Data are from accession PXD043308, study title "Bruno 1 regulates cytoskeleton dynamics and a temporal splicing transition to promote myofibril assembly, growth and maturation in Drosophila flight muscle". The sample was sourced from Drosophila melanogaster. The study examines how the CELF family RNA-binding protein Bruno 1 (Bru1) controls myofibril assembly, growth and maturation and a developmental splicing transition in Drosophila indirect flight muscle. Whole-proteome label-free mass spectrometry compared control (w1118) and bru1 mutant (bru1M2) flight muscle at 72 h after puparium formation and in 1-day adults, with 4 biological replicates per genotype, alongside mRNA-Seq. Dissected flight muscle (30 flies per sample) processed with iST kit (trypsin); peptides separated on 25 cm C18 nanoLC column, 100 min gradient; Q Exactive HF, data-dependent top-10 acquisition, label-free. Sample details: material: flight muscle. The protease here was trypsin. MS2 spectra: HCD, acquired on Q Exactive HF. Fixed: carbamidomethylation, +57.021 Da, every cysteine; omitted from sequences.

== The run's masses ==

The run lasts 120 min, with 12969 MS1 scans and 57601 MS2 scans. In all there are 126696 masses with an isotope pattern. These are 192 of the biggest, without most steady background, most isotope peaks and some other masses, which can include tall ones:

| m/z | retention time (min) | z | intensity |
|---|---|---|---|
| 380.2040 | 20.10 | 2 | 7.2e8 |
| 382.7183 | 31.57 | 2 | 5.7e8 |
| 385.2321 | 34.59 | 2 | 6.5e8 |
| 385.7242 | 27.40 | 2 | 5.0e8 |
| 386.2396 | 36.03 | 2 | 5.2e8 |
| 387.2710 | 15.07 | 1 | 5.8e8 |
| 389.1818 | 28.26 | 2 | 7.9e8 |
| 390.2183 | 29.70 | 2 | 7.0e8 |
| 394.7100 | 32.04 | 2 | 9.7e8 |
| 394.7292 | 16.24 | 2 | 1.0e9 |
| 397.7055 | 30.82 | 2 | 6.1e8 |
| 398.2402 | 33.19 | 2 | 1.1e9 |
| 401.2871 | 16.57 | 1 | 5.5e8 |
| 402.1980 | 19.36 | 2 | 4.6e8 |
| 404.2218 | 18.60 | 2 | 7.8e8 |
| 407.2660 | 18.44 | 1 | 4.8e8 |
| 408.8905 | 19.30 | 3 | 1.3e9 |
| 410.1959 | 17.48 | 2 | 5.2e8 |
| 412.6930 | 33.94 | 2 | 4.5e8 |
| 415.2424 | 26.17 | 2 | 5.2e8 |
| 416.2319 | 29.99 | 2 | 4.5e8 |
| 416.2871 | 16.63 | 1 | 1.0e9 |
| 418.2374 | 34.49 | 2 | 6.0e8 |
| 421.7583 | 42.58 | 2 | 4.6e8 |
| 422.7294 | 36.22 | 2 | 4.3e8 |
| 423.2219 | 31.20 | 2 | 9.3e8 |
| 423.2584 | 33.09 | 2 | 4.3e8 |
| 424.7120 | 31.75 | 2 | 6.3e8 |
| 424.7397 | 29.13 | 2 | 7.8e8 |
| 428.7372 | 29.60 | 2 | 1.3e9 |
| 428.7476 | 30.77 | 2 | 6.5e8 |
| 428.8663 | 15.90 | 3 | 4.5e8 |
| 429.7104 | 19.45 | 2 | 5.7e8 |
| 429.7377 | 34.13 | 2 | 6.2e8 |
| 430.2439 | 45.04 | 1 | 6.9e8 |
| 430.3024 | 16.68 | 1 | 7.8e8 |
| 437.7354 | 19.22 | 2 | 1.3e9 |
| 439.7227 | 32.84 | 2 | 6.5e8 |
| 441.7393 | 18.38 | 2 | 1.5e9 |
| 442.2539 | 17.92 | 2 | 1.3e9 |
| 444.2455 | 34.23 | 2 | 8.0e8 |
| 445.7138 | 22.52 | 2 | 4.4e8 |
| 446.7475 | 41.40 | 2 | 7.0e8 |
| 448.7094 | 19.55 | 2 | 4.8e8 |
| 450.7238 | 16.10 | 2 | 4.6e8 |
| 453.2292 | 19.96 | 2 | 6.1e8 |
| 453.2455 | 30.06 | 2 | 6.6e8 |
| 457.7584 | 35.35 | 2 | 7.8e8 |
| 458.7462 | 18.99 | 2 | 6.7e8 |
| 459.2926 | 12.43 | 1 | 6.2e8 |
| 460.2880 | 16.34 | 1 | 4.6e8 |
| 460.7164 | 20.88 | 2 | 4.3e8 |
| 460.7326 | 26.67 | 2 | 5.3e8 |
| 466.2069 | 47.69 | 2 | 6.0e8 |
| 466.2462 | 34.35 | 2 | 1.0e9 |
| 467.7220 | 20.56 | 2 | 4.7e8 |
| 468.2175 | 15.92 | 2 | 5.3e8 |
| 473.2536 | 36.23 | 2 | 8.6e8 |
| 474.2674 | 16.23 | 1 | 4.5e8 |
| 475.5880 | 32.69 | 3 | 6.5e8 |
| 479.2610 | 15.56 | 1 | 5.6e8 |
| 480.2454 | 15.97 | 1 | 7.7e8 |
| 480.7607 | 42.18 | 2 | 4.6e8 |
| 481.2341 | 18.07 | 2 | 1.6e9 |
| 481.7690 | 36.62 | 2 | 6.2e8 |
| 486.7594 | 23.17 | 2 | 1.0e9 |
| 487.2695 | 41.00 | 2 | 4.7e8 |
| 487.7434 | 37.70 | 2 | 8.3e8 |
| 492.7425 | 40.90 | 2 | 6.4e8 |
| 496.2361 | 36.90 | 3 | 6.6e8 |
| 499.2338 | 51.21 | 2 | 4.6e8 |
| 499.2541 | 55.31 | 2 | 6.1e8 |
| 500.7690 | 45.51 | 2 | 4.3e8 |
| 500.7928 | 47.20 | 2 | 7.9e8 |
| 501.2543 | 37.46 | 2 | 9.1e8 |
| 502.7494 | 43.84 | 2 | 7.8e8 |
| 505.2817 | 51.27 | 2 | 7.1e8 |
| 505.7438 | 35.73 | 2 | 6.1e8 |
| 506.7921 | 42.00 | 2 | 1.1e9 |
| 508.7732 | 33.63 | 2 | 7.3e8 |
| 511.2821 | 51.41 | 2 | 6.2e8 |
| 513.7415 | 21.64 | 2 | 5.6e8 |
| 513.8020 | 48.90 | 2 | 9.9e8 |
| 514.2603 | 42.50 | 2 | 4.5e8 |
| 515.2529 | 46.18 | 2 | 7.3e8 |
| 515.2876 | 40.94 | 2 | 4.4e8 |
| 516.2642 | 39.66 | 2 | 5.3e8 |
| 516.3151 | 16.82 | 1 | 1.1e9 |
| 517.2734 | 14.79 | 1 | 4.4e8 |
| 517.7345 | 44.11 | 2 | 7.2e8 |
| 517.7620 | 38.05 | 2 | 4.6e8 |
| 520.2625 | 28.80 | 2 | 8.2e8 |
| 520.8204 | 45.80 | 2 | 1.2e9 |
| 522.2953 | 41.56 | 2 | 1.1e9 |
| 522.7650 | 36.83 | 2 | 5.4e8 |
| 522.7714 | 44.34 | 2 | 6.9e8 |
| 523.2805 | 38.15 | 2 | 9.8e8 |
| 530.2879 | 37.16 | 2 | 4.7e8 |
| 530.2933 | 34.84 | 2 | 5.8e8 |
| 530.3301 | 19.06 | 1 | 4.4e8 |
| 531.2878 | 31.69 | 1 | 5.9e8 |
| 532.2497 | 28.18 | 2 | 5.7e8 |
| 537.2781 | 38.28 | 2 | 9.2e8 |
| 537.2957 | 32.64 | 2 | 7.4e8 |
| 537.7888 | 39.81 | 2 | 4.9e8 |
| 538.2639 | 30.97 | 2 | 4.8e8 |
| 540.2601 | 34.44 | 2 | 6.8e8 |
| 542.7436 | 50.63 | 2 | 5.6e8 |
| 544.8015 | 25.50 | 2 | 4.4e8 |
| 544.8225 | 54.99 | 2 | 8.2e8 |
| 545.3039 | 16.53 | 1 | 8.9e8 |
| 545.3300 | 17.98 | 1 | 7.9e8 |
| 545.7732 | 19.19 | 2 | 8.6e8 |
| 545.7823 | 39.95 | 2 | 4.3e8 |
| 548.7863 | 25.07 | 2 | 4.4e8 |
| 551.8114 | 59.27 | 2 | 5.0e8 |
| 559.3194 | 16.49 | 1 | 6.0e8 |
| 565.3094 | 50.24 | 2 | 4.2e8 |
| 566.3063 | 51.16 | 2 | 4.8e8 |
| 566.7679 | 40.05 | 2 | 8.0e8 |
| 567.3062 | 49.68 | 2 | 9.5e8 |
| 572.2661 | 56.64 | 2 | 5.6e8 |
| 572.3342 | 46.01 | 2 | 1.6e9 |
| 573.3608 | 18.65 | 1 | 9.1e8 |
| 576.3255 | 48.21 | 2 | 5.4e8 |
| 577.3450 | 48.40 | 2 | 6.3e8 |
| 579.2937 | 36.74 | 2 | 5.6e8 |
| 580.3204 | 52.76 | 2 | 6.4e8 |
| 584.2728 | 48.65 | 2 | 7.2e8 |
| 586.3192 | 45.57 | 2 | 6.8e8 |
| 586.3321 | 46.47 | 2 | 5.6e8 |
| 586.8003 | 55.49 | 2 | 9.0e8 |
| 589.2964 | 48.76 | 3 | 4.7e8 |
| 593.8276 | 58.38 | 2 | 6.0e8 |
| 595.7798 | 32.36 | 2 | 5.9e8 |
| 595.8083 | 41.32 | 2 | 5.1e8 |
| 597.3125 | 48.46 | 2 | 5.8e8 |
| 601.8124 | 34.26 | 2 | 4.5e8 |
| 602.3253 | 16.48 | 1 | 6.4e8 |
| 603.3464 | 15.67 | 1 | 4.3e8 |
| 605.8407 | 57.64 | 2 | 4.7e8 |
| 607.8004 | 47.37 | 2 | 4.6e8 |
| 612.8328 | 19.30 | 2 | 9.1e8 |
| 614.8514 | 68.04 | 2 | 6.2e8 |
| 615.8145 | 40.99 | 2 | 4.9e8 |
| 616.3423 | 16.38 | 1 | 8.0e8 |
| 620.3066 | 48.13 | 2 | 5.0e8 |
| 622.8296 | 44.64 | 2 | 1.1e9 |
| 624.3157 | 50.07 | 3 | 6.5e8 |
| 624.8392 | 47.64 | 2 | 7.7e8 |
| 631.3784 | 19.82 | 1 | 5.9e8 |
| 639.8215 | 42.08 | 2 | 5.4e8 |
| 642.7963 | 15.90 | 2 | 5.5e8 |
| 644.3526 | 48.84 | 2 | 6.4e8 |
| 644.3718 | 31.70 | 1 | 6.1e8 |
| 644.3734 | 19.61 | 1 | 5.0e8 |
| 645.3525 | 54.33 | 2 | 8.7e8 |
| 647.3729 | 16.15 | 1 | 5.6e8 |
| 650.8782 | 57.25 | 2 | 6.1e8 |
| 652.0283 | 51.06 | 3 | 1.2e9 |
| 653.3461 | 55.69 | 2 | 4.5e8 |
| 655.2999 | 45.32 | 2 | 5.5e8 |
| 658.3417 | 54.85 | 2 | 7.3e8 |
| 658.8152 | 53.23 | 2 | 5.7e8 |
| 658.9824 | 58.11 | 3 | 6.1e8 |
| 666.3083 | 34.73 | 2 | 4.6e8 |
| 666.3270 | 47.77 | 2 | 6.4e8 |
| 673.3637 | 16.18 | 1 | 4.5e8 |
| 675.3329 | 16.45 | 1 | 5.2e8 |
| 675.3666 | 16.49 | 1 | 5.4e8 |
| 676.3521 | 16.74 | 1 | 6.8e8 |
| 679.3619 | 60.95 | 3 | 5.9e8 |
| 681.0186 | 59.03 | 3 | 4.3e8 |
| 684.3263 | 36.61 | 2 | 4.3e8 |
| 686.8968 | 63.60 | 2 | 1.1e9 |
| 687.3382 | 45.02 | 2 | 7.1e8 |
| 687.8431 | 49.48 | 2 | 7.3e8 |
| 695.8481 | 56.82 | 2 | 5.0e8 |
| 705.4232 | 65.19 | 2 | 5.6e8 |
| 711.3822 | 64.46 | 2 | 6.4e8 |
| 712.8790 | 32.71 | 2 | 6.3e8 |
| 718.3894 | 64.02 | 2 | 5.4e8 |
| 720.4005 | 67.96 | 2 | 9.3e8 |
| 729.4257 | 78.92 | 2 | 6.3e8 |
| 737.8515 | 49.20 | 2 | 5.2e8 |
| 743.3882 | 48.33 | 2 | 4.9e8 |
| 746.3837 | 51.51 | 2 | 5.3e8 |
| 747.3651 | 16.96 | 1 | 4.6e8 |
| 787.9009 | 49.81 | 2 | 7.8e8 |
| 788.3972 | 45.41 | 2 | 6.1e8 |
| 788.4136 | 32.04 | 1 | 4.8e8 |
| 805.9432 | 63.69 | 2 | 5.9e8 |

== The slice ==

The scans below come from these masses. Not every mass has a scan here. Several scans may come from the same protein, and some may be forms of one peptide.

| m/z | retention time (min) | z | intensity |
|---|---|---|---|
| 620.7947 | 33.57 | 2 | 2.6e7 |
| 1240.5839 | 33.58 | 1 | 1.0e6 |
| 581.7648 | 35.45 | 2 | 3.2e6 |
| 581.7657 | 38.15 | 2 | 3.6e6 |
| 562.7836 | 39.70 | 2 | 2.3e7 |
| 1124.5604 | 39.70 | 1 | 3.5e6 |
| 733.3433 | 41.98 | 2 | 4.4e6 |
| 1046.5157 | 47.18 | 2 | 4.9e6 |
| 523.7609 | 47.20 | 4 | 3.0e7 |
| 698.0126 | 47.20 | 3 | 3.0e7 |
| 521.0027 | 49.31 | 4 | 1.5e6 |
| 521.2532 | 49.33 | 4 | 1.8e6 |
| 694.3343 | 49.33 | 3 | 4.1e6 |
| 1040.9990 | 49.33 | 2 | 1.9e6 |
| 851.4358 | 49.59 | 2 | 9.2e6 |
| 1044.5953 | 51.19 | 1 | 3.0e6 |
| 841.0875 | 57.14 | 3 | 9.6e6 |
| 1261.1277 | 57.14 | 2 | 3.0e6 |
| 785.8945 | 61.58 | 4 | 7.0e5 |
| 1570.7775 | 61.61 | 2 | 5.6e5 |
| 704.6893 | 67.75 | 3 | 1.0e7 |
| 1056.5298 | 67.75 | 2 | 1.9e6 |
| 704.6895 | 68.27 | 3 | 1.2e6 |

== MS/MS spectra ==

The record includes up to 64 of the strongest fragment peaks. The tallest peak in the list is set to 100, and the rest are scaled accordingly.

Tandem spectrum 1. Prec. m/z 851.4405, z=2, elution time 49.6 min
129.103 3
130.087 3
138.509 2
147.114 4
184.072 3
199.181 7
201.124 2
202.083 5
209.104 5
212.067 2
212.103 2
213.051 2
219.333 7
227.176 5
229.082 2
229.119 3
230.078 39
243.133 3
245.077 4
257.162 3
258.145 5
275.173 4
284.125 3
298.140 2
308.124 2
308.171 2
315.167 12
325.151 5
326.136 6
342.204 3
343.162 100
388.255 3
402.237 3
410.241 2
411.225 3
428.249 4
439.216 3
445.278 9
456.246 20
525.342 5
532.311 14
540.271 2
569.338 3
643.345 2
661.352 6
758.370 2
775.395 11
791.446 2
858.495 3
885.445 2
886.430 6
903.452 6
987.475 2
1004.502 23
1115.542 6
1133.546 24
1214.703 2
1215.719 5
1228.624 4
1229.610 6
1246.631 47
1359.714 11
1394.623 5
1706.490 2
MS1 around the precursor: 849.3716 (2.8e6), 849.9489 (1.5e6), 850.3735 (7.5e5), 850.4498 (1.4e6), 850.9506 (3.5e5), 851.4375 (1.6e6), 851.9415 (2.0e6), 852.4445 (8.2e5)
Match: NDLILETQNESGLQK
Certainty: 0.99
Could also be: none
Protein: Titin (sls, Q9I7U4)
Fragment assignments: b3 (343.162) | y11 (1246.631) | b2 (230.078) | y10 (1133.546) | y9 (1004.502) | b4 (456.246) | y5 (532.311) | a3 (315.167) | y7 (775.395) | y12 (1359.714) | y4 (445.278) | int LI-28 (199.181) | y6 (661.352) | y8 (903.452) | y8-17 (886.430) | y11-17 (1229.610) | y10-18 (1115.542) | b3-17 (326.136) | a2 (202.083) | y2-17 (258.145) | b3-18 (325.151) | int LI (227.176) | y4-17 (428.249) | y2 (275.173) | y11-18 (1228.624) | y1 (147.114) | int DL (229.119) | y2-18 (257.162) | int LE (243.133) | b4-17 (439.216) | y3 (388.255) | y1-17 (130.087) | y1-18 (129.103) | int DLI (342.204) | y9-17 (987.475) | y6-18 (643.345) | int DL-28 (201.124) | y7-17 (758.370) | b2-18 (212.067) | b2-17 (213.051) | y8-18 (885.445)

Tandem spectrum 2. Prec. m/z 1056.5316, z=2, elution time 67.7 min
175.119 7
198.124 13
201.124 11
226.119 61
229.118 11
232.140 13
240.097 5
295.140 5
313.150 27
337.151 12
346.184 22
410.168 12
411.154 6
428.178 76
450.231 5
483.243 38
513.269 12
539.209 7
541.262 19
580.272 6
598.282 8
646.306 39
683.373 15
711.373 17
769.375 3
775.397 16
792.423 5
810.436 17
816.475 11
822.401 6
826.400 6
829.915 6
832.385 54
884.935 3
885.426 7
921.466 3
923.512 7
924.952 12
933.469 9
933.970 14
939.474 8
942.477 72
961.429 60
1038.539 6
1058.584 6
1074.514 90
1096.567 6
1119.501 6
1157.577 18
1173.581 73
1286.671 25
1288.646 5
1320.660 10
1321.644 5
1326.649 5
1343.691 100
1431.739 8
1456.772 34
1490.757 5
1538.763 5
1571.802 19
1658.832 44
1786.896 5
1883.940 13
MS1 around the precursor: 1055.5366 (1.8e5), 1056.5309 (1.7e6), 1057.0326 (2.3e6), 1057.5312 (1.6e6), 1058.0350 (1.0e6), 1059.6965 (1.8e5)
Match: VEPQSDLGLVIEWYHNGR
Certainty: 0.99
Could also be: none
Protein: Titin (sls, Q9I7U4)
Fragment assignments: y11 (1343.691) | y8 (1074.514) | int PQSD (428.178) | y9 (1173.581) | y16^2 (942.477) | int PQ (226.119) | y7 (961.429) | y6 (832.385) | y14 (1658.832) | y5 (646.306) | y4 (483.243) | y12 (1456.772) | int PQS (313.150) | y10 (1286.671) | y3 (346.184) | y13 (1571.802) | b5 (541.262) | y16-17^2 (933.970) | y16 (1883.940) | int PQ-28 (198.124) | y2 (232.140) | a5 (513.269) | a2 (201.124) | b2 (229.118) | y16-18^2 (933.469) | b9 (939.474) | int PQSDLG (598.282) | y1 (175.119) | y15-17^2 (885.426) | y14^2 (829.915) | b10 (1038.539) | b8 (826.400) | int PQS-18 (295.140) | y11-17 (1326.649) | y15 (1786.896) | b7 (769.375) | y15-18^2 (884.935) | b9-18 (921.466)

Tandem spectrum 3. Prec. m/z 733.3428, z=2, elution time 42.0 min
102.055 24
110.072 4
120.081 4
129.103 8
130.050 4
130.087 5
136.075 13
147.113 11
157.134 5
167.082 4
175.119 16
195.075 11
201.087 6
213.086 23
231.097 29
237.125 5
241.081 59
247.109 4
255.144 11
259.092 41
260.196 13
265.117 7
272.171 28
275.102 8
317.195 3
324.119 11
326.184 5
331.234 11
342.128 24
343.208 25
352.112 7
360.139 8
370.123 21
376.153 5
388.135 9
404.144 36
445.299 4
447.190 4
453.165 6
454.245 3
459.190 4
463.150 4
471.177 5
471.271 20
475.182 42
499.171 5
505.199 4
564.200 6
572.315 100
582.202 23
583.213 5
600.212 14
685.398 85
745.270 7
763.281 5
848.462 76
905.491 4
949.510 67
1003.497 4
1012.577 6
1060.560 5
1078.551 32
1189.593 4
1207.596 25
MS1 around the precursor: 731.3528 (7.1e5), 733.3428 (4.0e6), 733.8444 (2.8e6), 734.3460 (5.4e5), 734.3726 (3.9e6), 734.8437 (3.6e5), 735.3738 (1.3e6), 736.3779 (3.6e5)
Match: EEEETYITQAPR
Certainty: 0.99
Could also be: none
Protein: Titin (sls, Q9I7U4)
Fragment assignments: y5 (572.315) | y6 (685.398) | y7 (848.462) | y8 (949.510) | b2-18 (241.081) | b2 (259.092) | y9 (1078.551) | a2 (231.097) | y2 (272.171) | y10 (1207.596) | y3 (343.208) | a1 (102.055) | b3-18 (370.123) | y4 (471.271) | y1 (175.119) | b5-18 (600.212) | immonium Y (136.075) | y2-17 (255.144) | b3 (388.135) | a3 (360.139) | int TY (265.117) | b6-18 (763.281) | b4-18 (499.171) | y3-17 (326.184) | int TY-28 (237.125) | y10-18 (1189.593) | int TY-18 (247.109) | y4-17 (454.245)

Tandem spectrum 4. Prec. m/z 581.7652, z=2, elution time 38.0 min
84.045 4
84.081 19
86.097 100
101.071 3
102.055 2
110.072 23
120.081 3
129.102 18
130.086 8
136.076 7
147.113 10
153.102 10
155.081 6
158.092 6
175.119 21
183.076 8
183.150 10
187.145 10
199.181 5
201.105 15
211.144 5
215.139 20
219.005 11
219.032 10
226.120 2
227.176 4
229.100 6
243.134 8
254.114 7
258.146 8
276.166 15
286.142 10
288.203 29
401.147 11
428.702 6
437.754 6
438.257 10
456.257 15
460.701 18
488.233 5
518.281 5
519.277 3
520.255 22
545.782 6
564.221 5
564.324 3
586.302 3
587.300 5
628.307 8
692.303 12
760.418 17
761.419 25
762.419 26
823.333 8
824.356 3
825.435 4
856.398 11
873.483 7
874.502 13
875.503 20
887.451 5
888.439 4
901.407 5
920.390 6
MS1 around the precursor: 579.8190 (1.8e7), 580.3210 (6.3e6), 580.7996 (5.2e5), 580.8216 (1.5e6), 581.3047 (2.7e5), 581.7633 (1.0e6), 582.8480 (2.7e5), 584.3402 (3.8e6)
Match: LEPMGDPTM[Oxidation]R
Certainty: 0.98
Could also be: none
Protein: Titin (sls, Q9I7U4)
Fragment assignments: immonium L/I (86.097) | y4 (520.255) | y1 (175.119) | a2 (215.139) | y8^2 (460.701) | y4-64 (456.257) | y6 (692.303) | y8-64 (856.398) | int PMGD (401.147) | y6-64 (628.307) | b2 (243.134) | y8-64^2 (428.702) | y8 (920.390) | y1-17 (158.092) | immonium E-18 (84.045) | immonium E (102.055)

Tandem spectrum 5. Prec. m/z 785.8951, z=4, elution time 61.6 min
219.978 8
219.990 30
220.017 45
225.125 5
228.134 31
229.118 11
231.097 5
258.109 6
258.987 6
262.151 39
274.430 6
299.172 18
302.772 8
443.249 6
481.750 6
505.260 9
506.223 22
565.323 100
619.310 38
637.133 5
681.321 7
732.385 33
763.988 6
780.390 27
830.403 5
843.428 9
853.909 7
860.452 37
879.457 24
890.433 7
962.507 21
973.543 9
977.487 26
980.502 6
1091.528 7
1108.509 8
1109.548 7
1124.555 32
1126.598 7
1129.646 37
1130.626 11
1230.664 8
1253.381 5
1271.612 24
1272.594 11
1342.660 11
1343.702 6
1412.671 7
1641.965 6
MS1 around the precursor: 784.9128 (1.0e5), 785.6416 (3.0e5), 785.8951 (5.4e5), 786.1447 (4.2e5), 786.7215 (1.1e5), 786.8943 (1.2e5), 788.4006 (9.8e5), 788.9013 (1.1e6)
Match: VIDHTDVVTETQNEQSLEQIQLLEDSR at M+1
Certainty: 0.85
Could also be: something else (prob. 0.15)
Protein: Titin (sls, Q9I7U4)
Fragment assignments: y2 (262.151) | y5 (619.310) | y7 (860.452) | y6 (732.385) | b7 (780.390) | b8 (879.457) | y4 (506.223) | b9-18 (962.507) | y8 (973.543) | y7-17 (843.428) | b10 (1109.548) | b6 (681.321) | b10-18 (1091.528) | b9-18^2 (481.750) | y11 (1343.702) | b9 (980.502)

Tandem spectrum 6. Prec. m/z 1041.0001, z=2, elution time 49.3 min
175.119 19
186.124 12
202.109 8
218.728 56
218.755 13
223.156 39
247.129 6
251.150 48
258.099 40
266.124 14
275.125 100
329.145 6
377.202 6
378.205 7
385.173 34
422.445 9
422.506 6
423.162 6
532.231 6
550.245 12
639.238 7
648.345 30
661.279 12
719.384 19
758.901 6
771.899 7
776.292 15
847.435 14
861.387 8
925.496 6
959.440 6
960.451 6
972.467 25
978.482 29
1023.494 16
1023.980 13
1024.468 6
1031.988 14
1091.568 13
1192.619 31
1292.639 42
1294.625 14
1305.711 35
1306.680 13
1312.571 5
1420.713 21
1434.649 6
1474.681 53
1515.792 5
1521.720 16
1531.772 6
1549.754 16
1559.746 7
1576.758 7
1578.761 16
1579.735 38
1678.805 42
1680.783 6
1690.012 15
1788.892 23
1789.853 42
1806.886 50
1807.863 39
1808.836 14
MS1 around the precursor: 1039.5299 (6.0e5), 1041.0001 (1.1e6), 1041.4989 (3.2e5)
Match: HHQEEDITIMQAPQFTR
Certainty: 0.99
Could also be: none
Protein: Titin (sls, Q9I7U4)
Fragment assignments: b2 (275.125) | y15 (1806.886) | y14 (1678.805) | y15-17 (1789.853) | y11 (1305.711) | b3-18 (385.173) | y10 (1192.619) | y5 (648.345) | y8 (978.482) | y16^2 (972.467) | y15-18 (1788.892) | y12 (1420.713) | y1 (175.119) | y6 (719.384) | y13 (1549.754) | b6 (776.292) | y7 (847.435) | precursor-18^2 (1031.988) | int HQ (266.124) | y9 (1091.568) | b5 (661.279) | b4 (532.231) | a2 (247.129) | y13-18 (1531.772)

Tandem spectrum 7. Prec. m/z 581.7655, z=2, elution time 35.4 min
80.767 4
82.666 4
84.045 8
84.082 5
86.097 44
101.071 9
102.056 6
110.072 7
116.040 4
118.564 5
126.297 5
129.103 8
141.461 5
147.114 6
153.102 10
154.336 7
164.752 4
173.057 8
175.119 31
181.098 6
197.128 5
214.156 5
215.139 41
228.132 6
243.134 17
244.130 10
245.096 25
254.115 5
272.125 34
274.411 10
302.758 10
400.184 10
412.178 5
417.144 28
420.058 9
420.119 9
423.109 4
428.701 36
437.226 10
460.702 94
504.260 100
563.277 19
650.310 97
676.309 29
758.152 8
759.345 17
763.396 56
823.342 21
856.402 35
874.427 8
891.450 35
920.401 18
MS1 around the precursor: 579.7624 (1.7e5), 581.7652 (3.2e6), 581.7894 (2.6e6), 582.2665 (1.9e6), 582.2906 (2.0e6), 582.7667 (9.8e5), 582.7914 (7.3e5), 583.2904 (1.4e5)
The same precursor as scan 4, but 3 min earlier. A modification may sit on another residue here, which would move the fragments between the two sites. The peaks in common include that scan's b2, y1, y8 and y8^2.
Match: LEPM[Oxidation]GDPTMR
Certainty: 0.99
Could also be: none
Protein: Titin (sls, Q9I7U4)
Fragment assignments: y4 (504.260) | y8^2 (460.702) | immonium L/I (86.097) | a2 (215.139) | y8-64^2 (428.701) | y8-64 (856.402) | y1 (175.119) | y6 (676.309) | int PM[Oxidation]GD (417.144) | y7 (823.342) | y8 (920.401) | b2 (243.134) | y7-64 (759.345) | immonium E-18 (84.045) | immonium E (102.056) | y7^2 (412.178)
Apparently also in the isolation window: DGVQISSTAER, charge 2, m/z 581.79; its peaks: b2 (173.057) | b3 (272.125) | b4 (400.184) | y5 (563.277) | y6 (650.310) | y7 (763.396) | y8 (891.450)

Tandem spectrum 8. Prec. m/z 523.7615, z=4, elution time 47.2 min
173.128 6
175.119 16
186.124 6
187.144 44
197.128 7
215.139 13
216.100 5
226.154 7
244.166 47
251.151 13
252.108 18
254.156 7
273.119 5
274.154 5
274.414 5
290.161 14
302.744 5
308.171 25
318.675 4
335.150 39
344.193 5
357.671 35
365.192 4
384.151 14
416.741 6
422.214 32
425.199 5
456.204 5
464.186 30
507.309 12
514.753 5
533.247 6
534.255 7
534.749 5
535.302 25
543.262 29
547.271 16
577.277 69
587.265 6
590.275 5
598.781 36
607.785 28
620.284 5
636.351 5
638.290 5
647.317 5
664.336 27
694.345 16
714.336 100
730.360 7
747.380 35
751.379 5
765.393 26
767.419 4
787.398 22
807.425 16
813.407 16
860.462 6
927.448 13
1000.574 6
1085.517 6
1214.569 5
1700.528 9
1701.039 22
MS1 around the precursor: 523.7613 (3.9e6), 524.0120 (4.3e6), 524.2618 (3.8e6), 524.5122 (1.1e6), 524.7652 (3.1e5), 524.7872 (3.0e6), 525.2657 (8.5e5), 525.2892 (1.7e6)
Match: GLHNIETIEGTNVHLECR
Certainty: 0.99
Could also be: none
Protein: Titin (sls, Q9I7U4)
Fragment assignments: y5 (714.336) | y4 (577.277) | int TI-28 (187.144) | y2 (335.150) | y10-18^2 (598.781) | y5^2 (357.671) | b7-18 (747.380) | b4 (422.214) | y9^2 (543.262) | y10^2 (607.785) | b6 (664.336) | b7 (765.393) | b3 (308.171) | b5 (535.302) | int HN (252.108) | y1 (175.119) | y6 (813.407) | b3-18 (290.161) | y7 (927.448) | int TI (215.139) | int LH (251.151) | int TI-18 (197.128) | y9-18^2 (534.255) | y9 (1085.517) | b8-18 (860.462) | y9-17^2 (534.749) | y10 (1214.569) | b6-17 (647.317) | a6 (636.351) | y8^2 (514.753) | int GTN (273.119) | int TN (216.100) | int LHN (365.192)

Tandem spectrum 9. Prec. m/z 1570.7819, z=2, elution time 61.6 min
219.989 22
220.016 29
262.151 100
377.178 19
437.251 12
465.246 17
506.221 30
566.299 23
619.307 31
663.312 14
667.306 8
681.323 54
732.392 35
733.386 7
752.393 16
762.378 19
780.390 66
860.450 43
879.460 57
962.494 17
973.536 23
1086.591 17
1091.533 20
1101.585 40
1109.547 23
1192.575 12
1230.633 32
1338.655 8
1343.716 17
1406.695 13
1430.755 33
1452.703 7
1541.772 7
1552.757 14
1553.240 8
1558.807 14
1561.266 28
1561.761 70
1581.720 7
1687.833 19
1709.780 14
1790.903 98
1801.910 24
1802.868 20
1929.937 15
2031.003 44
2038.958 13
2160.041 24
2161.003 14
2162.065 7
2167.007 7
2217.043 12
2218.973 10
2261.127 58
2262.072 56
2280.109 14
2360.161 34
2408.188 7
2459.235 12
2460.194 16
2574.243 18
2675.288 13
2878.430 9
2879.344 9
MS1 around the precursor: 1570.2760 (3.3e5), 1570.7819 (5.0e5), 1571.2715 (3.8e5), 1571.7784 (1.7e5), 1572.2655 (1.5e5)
Match: VIDHTDVVTETQNEQSLEQIQLLEDSR at M+1
Certainty: 0.99
Could also be: none
Protein: Titin (sls, Q9I7U4)
Fragment assignments: y2 (262.151) | precursor-17^2 (1561.761) | b7 (780.390) | y19 (2261.127) | b8 (879.460) | b20-18 (2262.072) | b6 (681.323) | y17 (2031.003) | y7 (860.450) | y9 (1101.585) | y6 (732.392) | y20 (2360.161) | y12 (1430.755) | y10 (1230.633) | y5 (619.307) | y4 (506.221) | precursor-18^2 (1561.266) | y15 (1801.910) | y18 (2160.041) | y8 (973.536) | b10 (1109.547) | b5 (566.299) | b10-18 (1091.533) | y3 (377.178) | y14 (1687.833) | b7-18 (762.378) | y22 (2574.243) | y11 (1343.716) | b4 (465.246) | b9-18 (962.494) | a7 (752.393) | y16 (1929.937) | y13 (1558.807) | b15 (1709.780) | b6-18 (663.312) | b20 (2280.109) | b18 (2038.958) | y23 (2675.288) | y24^2 (1406.695) | a4 (437.251) | b11-18 (1192.575) | y21 (2459.235) | b25 (2878.430) | b12 (1338.655) | y13-17 (1541.772) | b14 (1581.720) | b19 (2167.007) | b13 (1452.703) | b21 (2408.188)

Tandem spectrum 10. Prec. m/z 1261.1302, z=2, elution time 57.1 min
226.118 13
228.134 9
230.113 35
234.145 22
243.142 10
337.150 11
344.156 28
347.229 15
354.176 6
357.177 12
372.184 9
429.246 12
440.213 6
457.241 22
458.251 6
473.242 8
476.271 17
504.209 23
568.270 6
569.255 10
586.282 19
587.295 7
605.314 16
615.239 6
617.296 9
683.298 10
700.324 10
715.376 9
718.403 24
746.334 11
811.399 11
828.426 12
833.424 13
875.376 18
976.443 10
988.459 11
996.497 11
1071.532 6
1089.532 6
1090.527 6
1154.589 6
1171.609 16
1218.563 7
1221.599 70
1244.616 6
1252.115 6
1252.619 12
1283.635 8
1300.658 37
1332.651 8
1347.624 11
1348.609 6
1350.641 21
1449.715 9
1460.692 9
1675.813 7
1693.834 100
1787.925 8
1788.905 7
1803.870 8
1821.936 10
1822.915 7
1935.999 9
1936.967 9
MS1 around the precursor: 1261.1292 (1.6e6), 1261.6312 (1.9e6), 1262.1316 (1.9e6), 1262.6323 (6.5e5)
Match: TQNLENKPFVEPQYDIEEISK
Certainty: 0.99
Could also be: none
Protein: Titin (sls, Q9I7U4)
Fragment assignments: y14 (1693.834) | y10 (1221.599) | b11 (1300.658) | b2 (230.113) | b3 (344.156) | y6 (718.403) | int PQYD (504.209) | y2 (234.145) | b4 (457.241) | y11 (1350.641) | b5 (586.282) | y4 (476.271) | y5 (605.314) | b10 (1171.609) | y3 (347.229) | int PQ (226.118) | y7 (833.424) | b7 (828.426) | precursor-17^2 (1252.619) | a4 (429.246) | int NLE (357.177) | b7-17 (811.399) | int PQYDIE (746.334) | y8 (996.497) | y15 (1821.936) | b6-17 (683.298) | b6 (700.324) | b5-17 (569.255) | int NL (228.134) | y12 (1449.715) | int PQYDI (617.296) | int PFVE (473.242) | b11-17 (1283.635) | b15 (1803.870) | y14-18 (1675.813) | b5-18 (568.270) | b4-17 (440.213) | precursor-18^2 (1252.115) | b10-17 (1154.589)

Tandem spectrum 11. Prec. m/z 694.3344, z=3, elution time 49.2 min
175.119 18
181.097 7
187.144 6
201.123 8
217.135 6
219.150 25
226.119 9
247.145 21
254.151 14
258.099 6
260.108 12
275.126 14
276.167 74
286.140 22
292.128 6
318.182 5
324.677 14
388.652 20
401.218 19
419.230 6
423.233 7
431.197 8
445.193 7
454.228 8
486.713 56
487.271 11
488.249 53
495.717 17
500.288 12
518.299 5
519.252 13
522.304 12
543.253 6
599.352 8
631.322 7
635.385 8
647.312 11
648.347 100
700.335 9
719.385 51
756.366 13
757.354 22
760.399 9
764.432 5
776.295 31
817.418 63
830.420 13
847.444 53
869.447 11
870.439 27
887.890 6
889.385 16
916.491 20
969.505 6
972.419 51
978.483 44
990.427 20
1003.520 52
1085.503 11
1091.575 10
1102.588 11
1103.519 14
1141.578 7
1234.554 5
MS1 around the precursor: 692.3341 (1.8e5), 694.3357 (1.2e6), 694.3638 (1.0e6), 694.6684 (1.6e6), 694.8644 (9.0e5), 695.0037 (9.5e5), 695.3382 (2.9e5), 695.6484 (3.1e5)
The same neutral mass as scan 6, at another charge and at about the same time. Shared peaks include scan 6's b2, b6, y1, y5, y6, y7, y8 and y9.
Match: HHQEEDITIMQAPQFTR
Certainty: 0.99
Could also be: none
Protein: Titin (sls, Q9I7U4)
Fragment assignments: y5 (648.347) | y2 (276.167) | b8-18^2 (486.713) | y7 (847.444) | y6 (719.385) | b8-18 (972.419) | y8 (978.483) | b6 (776.295) | b6^2 (388.652) | b8 (990.427) | y1 (175.119) | b8^2 (495.717) | b7 (889.385) | b2 (275.126) | y5^2 (324.677) | b9 (1103.519) | y7-17 (830.420) | int MQ (260.108) | b9-18 (1085.503) | y9 (1091.575) | int PQ (226.119) | y3 (423.233) | b7^2 (445.193) | y5-17 (631.322) | b9-18^2 (543.253) | b10 (1234.554)
Apparently also in the isolation window: GDIVSVGLQGGETR, charge 2, m/z 694.36; its peaks: b3 (286.140) | y5 (519.252) | y6 (647.312) | y7 (760.399) | y8 (817.418) | y9 (916.491) | y10 (1003.520) | y11 (1102.588)

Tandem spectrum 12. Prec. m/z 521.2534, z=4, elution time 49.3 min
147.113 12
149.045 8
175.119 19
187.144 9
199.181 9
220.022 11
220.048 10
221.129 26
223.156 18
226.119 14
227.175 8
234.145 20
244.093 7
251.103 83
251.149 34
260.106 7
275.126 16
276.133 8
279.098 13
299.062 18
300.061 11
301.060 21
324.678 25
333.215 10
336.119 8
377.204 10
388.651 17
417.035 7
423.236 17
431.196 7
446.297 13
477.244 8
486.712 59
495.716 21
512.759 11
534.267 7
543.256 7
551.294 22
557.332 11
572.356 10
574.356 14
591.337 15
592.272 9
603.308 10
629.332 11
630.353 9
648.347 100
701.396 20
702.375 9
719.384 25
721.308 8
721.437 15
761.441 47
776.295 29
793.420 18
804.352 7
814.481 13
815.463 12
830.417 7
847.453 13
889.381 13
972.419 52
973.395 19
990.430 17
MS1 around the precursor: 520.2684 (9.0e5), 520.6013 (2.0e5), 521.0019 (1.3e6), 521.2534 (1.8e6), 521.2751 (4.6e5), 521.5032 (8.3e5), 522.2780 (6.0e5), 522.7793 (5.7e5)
Match: HHQEEDITIMQAPQFTR at M+1
Certainty: 0.99
Could also be: none
Protein: Titin (sls, Q9I7U4)
Fragment assignments: y5 (648.347) | b8-18^2 (486.712) | b8-18 (972.419) | b6 (776.295) | y6 (719.384) | y5^2 (324.678) | y4 (551.294) | b8^2 (495.716) | b8-17 (973.395) | y1 (175.119) | b8 (990.430) | y3 (423.236) | b6^2 (388.651) | b2 (275.126) | int PQ (226.119) | b7 (889.381) | int QF (276.133) | y7-17 (830.417) | int MQ (260.106) | b9-18^2 (543.256) | y4-17 (534.267)

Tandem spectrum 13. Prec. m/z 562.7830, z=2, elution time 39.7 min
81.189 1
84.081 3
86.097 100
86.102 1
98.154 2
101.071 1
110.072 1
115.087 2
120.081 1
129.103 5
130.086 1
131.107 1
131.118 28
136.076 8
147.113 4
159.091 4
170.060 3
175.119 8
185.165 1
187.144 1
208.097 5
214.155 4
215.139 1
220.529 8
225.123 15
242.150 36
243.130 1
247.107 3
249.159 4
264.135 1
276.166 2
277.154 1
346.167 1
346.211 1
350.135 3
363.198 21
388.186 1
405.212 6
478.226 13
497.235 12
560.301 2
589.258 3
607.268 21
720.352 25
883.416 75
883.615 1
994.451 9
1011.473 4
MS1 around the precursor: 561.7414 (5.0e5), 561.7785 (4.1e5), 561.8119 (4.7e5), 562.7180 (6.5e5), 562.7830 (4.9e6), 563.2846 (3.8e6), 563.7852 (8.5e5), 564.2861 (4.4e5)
Match: IQYLEDSTR
Certainty: 0.99
Could also be: none
Protein: Titin (sls, Q9I7U4)
Fragment assignments: immonium L/I (86.097) | y7 (883.416) | b2 (242.150) | y6 (720.352) | y5 (607.268) | y3 (363.198) | b2-17 (225.123) | y4 (478.226) | y8-18^2 (497.235) | y8-17 (994.451) | immonium Y (136.076) | y1 (175.119) | b3 (405.212) | int YL-28 (249.159) | y8 (1011.473) | a2 (214.155) | y5-18 (589.258) | y2 (276.166) | b3-17 (388.186) | immonium Q (101.071) | int YL (277.154)

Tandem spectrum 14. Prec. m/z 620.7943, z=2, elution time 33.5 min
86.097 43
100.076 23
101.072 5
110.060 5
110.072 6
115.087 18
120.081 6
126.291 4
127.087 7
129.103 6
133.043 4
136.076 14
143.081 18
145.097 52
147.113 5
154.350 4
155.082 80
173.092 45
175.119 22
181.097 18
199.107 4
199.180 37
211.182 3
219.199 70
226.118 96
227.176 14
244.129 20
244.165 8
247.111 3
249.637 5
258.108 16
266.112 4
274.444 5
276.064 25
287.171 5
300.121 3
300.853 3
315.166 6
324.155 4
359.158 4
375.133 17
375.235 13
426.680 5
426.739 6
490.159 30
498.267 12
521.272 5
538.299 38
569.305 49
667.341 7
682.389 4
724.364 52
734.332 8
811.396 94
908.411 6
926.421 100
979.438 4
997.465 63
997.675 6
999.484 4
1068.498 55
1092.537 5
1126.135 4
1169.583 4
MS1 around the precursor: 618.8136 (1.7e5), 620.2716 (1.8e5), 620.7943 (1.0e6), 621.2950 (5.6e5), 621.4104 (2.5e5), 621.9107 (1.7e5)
Match: ATAADSGEYTVR
Certainty: 0.99
Could also be: none
Protein: Titin (sls, Q9I7U4)
Fragment assignments: y8 (926.421) | b3-18 (226.118) | y7 (811.396) | b2-18 (155.082) | y9 (997.465) | y10 (1068.498) | a2 (145.097) | y6 (724.364) | b2 (173.092) | y4 (538.299) | y1 (175.119) | b3 (244.129) | int AA-28 (115.087) | int AA (143.081) | int AAD (258.108) | immonium Y (136.076) | y3 (375.235) | y5 (667.341) | y8-18 (908.411) | b4 (315.166) | a4 (287.171) | y4-17 (521.272) | int TAAD (359.158)

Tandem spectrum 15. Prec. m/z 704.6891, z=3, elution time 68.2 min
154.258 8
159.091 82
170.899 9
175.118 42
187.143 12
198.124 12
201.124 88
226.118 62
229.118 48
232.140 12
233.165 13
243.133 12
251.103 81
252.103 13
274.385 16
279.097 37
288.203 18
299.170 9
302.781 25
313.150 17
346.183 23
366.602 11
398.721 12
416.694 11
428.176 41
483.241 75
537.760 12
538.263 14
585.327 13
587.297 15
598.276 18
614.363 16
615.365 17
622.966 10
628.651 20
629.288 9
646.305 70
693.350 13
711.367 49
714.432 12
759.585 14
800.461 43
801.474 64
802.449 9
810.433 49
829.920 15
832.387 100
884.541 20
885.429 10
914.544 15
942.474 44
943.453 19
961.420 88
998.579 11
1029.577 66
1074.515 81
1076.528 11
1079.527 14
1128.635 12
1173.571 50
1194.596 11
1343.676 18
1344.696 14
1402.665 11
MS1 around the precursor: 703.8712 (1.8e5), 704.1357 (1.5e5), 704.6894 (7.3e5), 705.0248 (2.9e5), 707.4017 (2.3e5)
Same neutral mass as scan 2, at another charge and at about the same time. Recurring here: scan 2's y5, y6, y7, y8, y9, y11, y14^2 and y16^2.
Match: VEPQSDLGLVIEWYHNGR
Certainty: 0.99
Could also be: none
Protein: Titin (sls, Q9I7U4)
Fragment assignments: y6 (832.387) | y7 (961.420) | a2 (201.124) | immonium W (159.091) | y8 (1074.515) | y4 (483.241) | y5 (646.305) | int PQ (226.118) | y9 (1173.571) | b2 (229.118) | y16^2 (942.474) | y1 (175.118) | int PQSD (428.176) | y3 (346.183) | y16^3 (628.651) | y11 (1343.676) | int PQS (313.150) | y14^2 (829.920) | y9^2 (587.297) | y8^2 iso1 (538.263) | int PQ-28 (198.124) | y2 (232.140) | y8^2 (537.760) | int IE (243.133) | y6^2 (416.694) | y15-17^2 (885.429) | y5-17 (629.288)

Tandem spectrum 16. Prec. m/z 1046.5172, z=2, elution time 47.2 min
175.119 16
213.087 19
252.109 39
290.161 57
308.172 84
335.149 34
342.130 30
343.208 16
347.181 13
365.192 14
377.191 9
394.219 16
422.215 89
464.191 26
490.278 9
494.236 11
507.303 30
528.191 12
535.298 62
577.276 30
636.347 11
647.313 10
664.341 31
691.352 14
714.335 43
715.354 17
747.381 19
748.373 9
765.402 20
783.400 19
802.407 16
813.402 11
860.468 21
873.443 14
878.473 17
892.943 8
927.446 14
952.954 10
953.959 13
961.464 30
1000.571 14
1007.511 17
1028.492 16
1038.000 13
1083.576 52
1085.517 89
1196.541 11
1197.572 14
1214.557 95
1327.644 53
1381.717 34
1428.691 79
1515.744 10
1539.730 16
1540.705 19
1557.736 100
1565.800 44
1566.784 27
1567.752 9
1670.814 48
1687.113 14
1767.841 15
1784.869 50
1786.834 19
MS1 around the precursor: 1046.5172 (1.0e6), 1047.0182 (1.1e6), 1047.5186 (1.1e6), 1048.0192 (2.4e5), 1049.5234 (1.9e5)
Same neutral mass as scan 8, in a different charge state and at about the same time. Shared peaks include scan 8's y1, y2, y4, y5, y6, y7, y9 and y10.
Match: GLHNIETIEGTNVHLECR
Certainty: 0.99
Could also be: none
Protein: Titin (sls, Q9I7U4)
Fragment assignments: y13 (1557.736) | y10 (1214.557) | b4 (422.215) | y9 (1085.517) | b3 (308.172) | y12 (1428.691) | b5 (535.298) | b3-18 (290.161) | y11 (1327.644) | y15 (1784.869) | y14 (1670.814) | y5 (714.335) | int HN (252.109) | y2 (335.149) | b6 (664.341) | y16^2 (961.464) | a5 (507.303) | y4 (577.276) | y3 (464.191) | b8-18 (860.468) | y13-17 (1540.705) | b7-18 (747.381) | b9 (1007.511) | b8 (878.473) | y1 (175.119) | y8 (1028.492) | y13-18 (1539.730) | a4 (394.219) | y15-17 (1767.841) | y7 (927.446) | int LHN (365.192) | precursor-17^2 (1038.000) | y6 (813.402) | int HNIE (494.236) | a6 (636.347) | y10-18 (1196.541) | b6-17 (647.313) | y16-17^2 (952.954) | b14 (1515.744)

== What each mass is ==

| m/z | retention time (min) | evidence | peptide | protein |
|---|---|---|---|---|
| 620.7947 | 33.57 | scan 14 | ATAADSGEYTVR | sls |
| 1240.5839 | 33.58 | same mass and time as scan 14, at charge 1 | ATAADSGEYTVR | sls |
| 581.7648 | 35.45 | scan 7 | LEPM[Oxidation]GDPTMR | sls |
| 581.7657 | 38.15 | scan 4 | LEPMGDPTM[Oxidation]R | sls |
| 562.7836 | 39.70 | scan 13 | IQYLEDSTR | sls |
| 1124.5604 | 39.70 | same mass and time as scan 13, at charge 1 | IQYLEDSTR | sls |
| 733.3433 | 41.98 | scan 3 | EEEETYITQAPR | sls |
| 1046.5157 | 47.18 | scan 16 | GLHNIETIEGTNVHLECR | sls |
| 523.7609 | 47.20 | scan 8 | GLHNIETIEGTNVHLECR | sls |
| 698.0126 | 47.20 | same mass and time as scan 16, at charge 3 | GLHNIETIEGTNVHLECR | sls |
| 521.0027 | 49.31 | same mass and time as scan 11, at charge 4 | HHQEEDITIMQAPQFTR | sls |
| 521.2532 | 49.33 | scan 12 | HHQEEDITIMQAPQFTR at M+1 | sls |
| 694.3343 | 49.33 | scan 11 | HHQEEDITIMQAPQFTR | sls |
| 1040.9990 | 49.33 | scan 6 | HHQEEDITIMQAPQFTR | sls |
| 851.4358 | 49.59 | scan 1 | NDLILETQNESGLQK | sls |
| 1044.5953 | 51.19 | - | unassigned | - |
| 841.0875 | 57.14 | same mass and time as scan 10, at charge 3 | TQNLENKPFVEPQYDIEEISK | sls |
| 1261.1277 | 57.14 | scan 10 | TQNLENKPFVEPQYDIEEISK | sls |
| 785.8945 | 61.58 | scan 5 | VIDHTDVVTETQNEQSLEQIQLLEDSR at M+1 | sls |
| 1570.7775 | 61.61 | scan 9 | VIDHTDVVTETQNEQSLEQIQLLEDSR at M+1 | sls |
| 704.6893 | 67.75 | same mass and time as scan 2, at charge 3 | VEPQSDLGLVIEWYHNGR | sls |
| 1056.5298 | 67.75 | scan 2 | VEPQSDLGLVIEWYHNGR | sls |
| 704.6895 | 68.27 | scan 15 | VEPQSDLGLVIEWYHNGR | sls |

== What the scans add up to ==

- Scans 1, 2, 3, 4, 5, 6, 7, 8, 9, 10, 11, 12, 13, 14, 15 and 16: 10 peptides of Titin (sls, Q9I7U4). These scans cover residues 1014-1025, 1048-1065, 1135-1155, 1182-1191, 1223-1234, 1250-1276, 1279-1313 and 1386-1409 of its 18141 residues.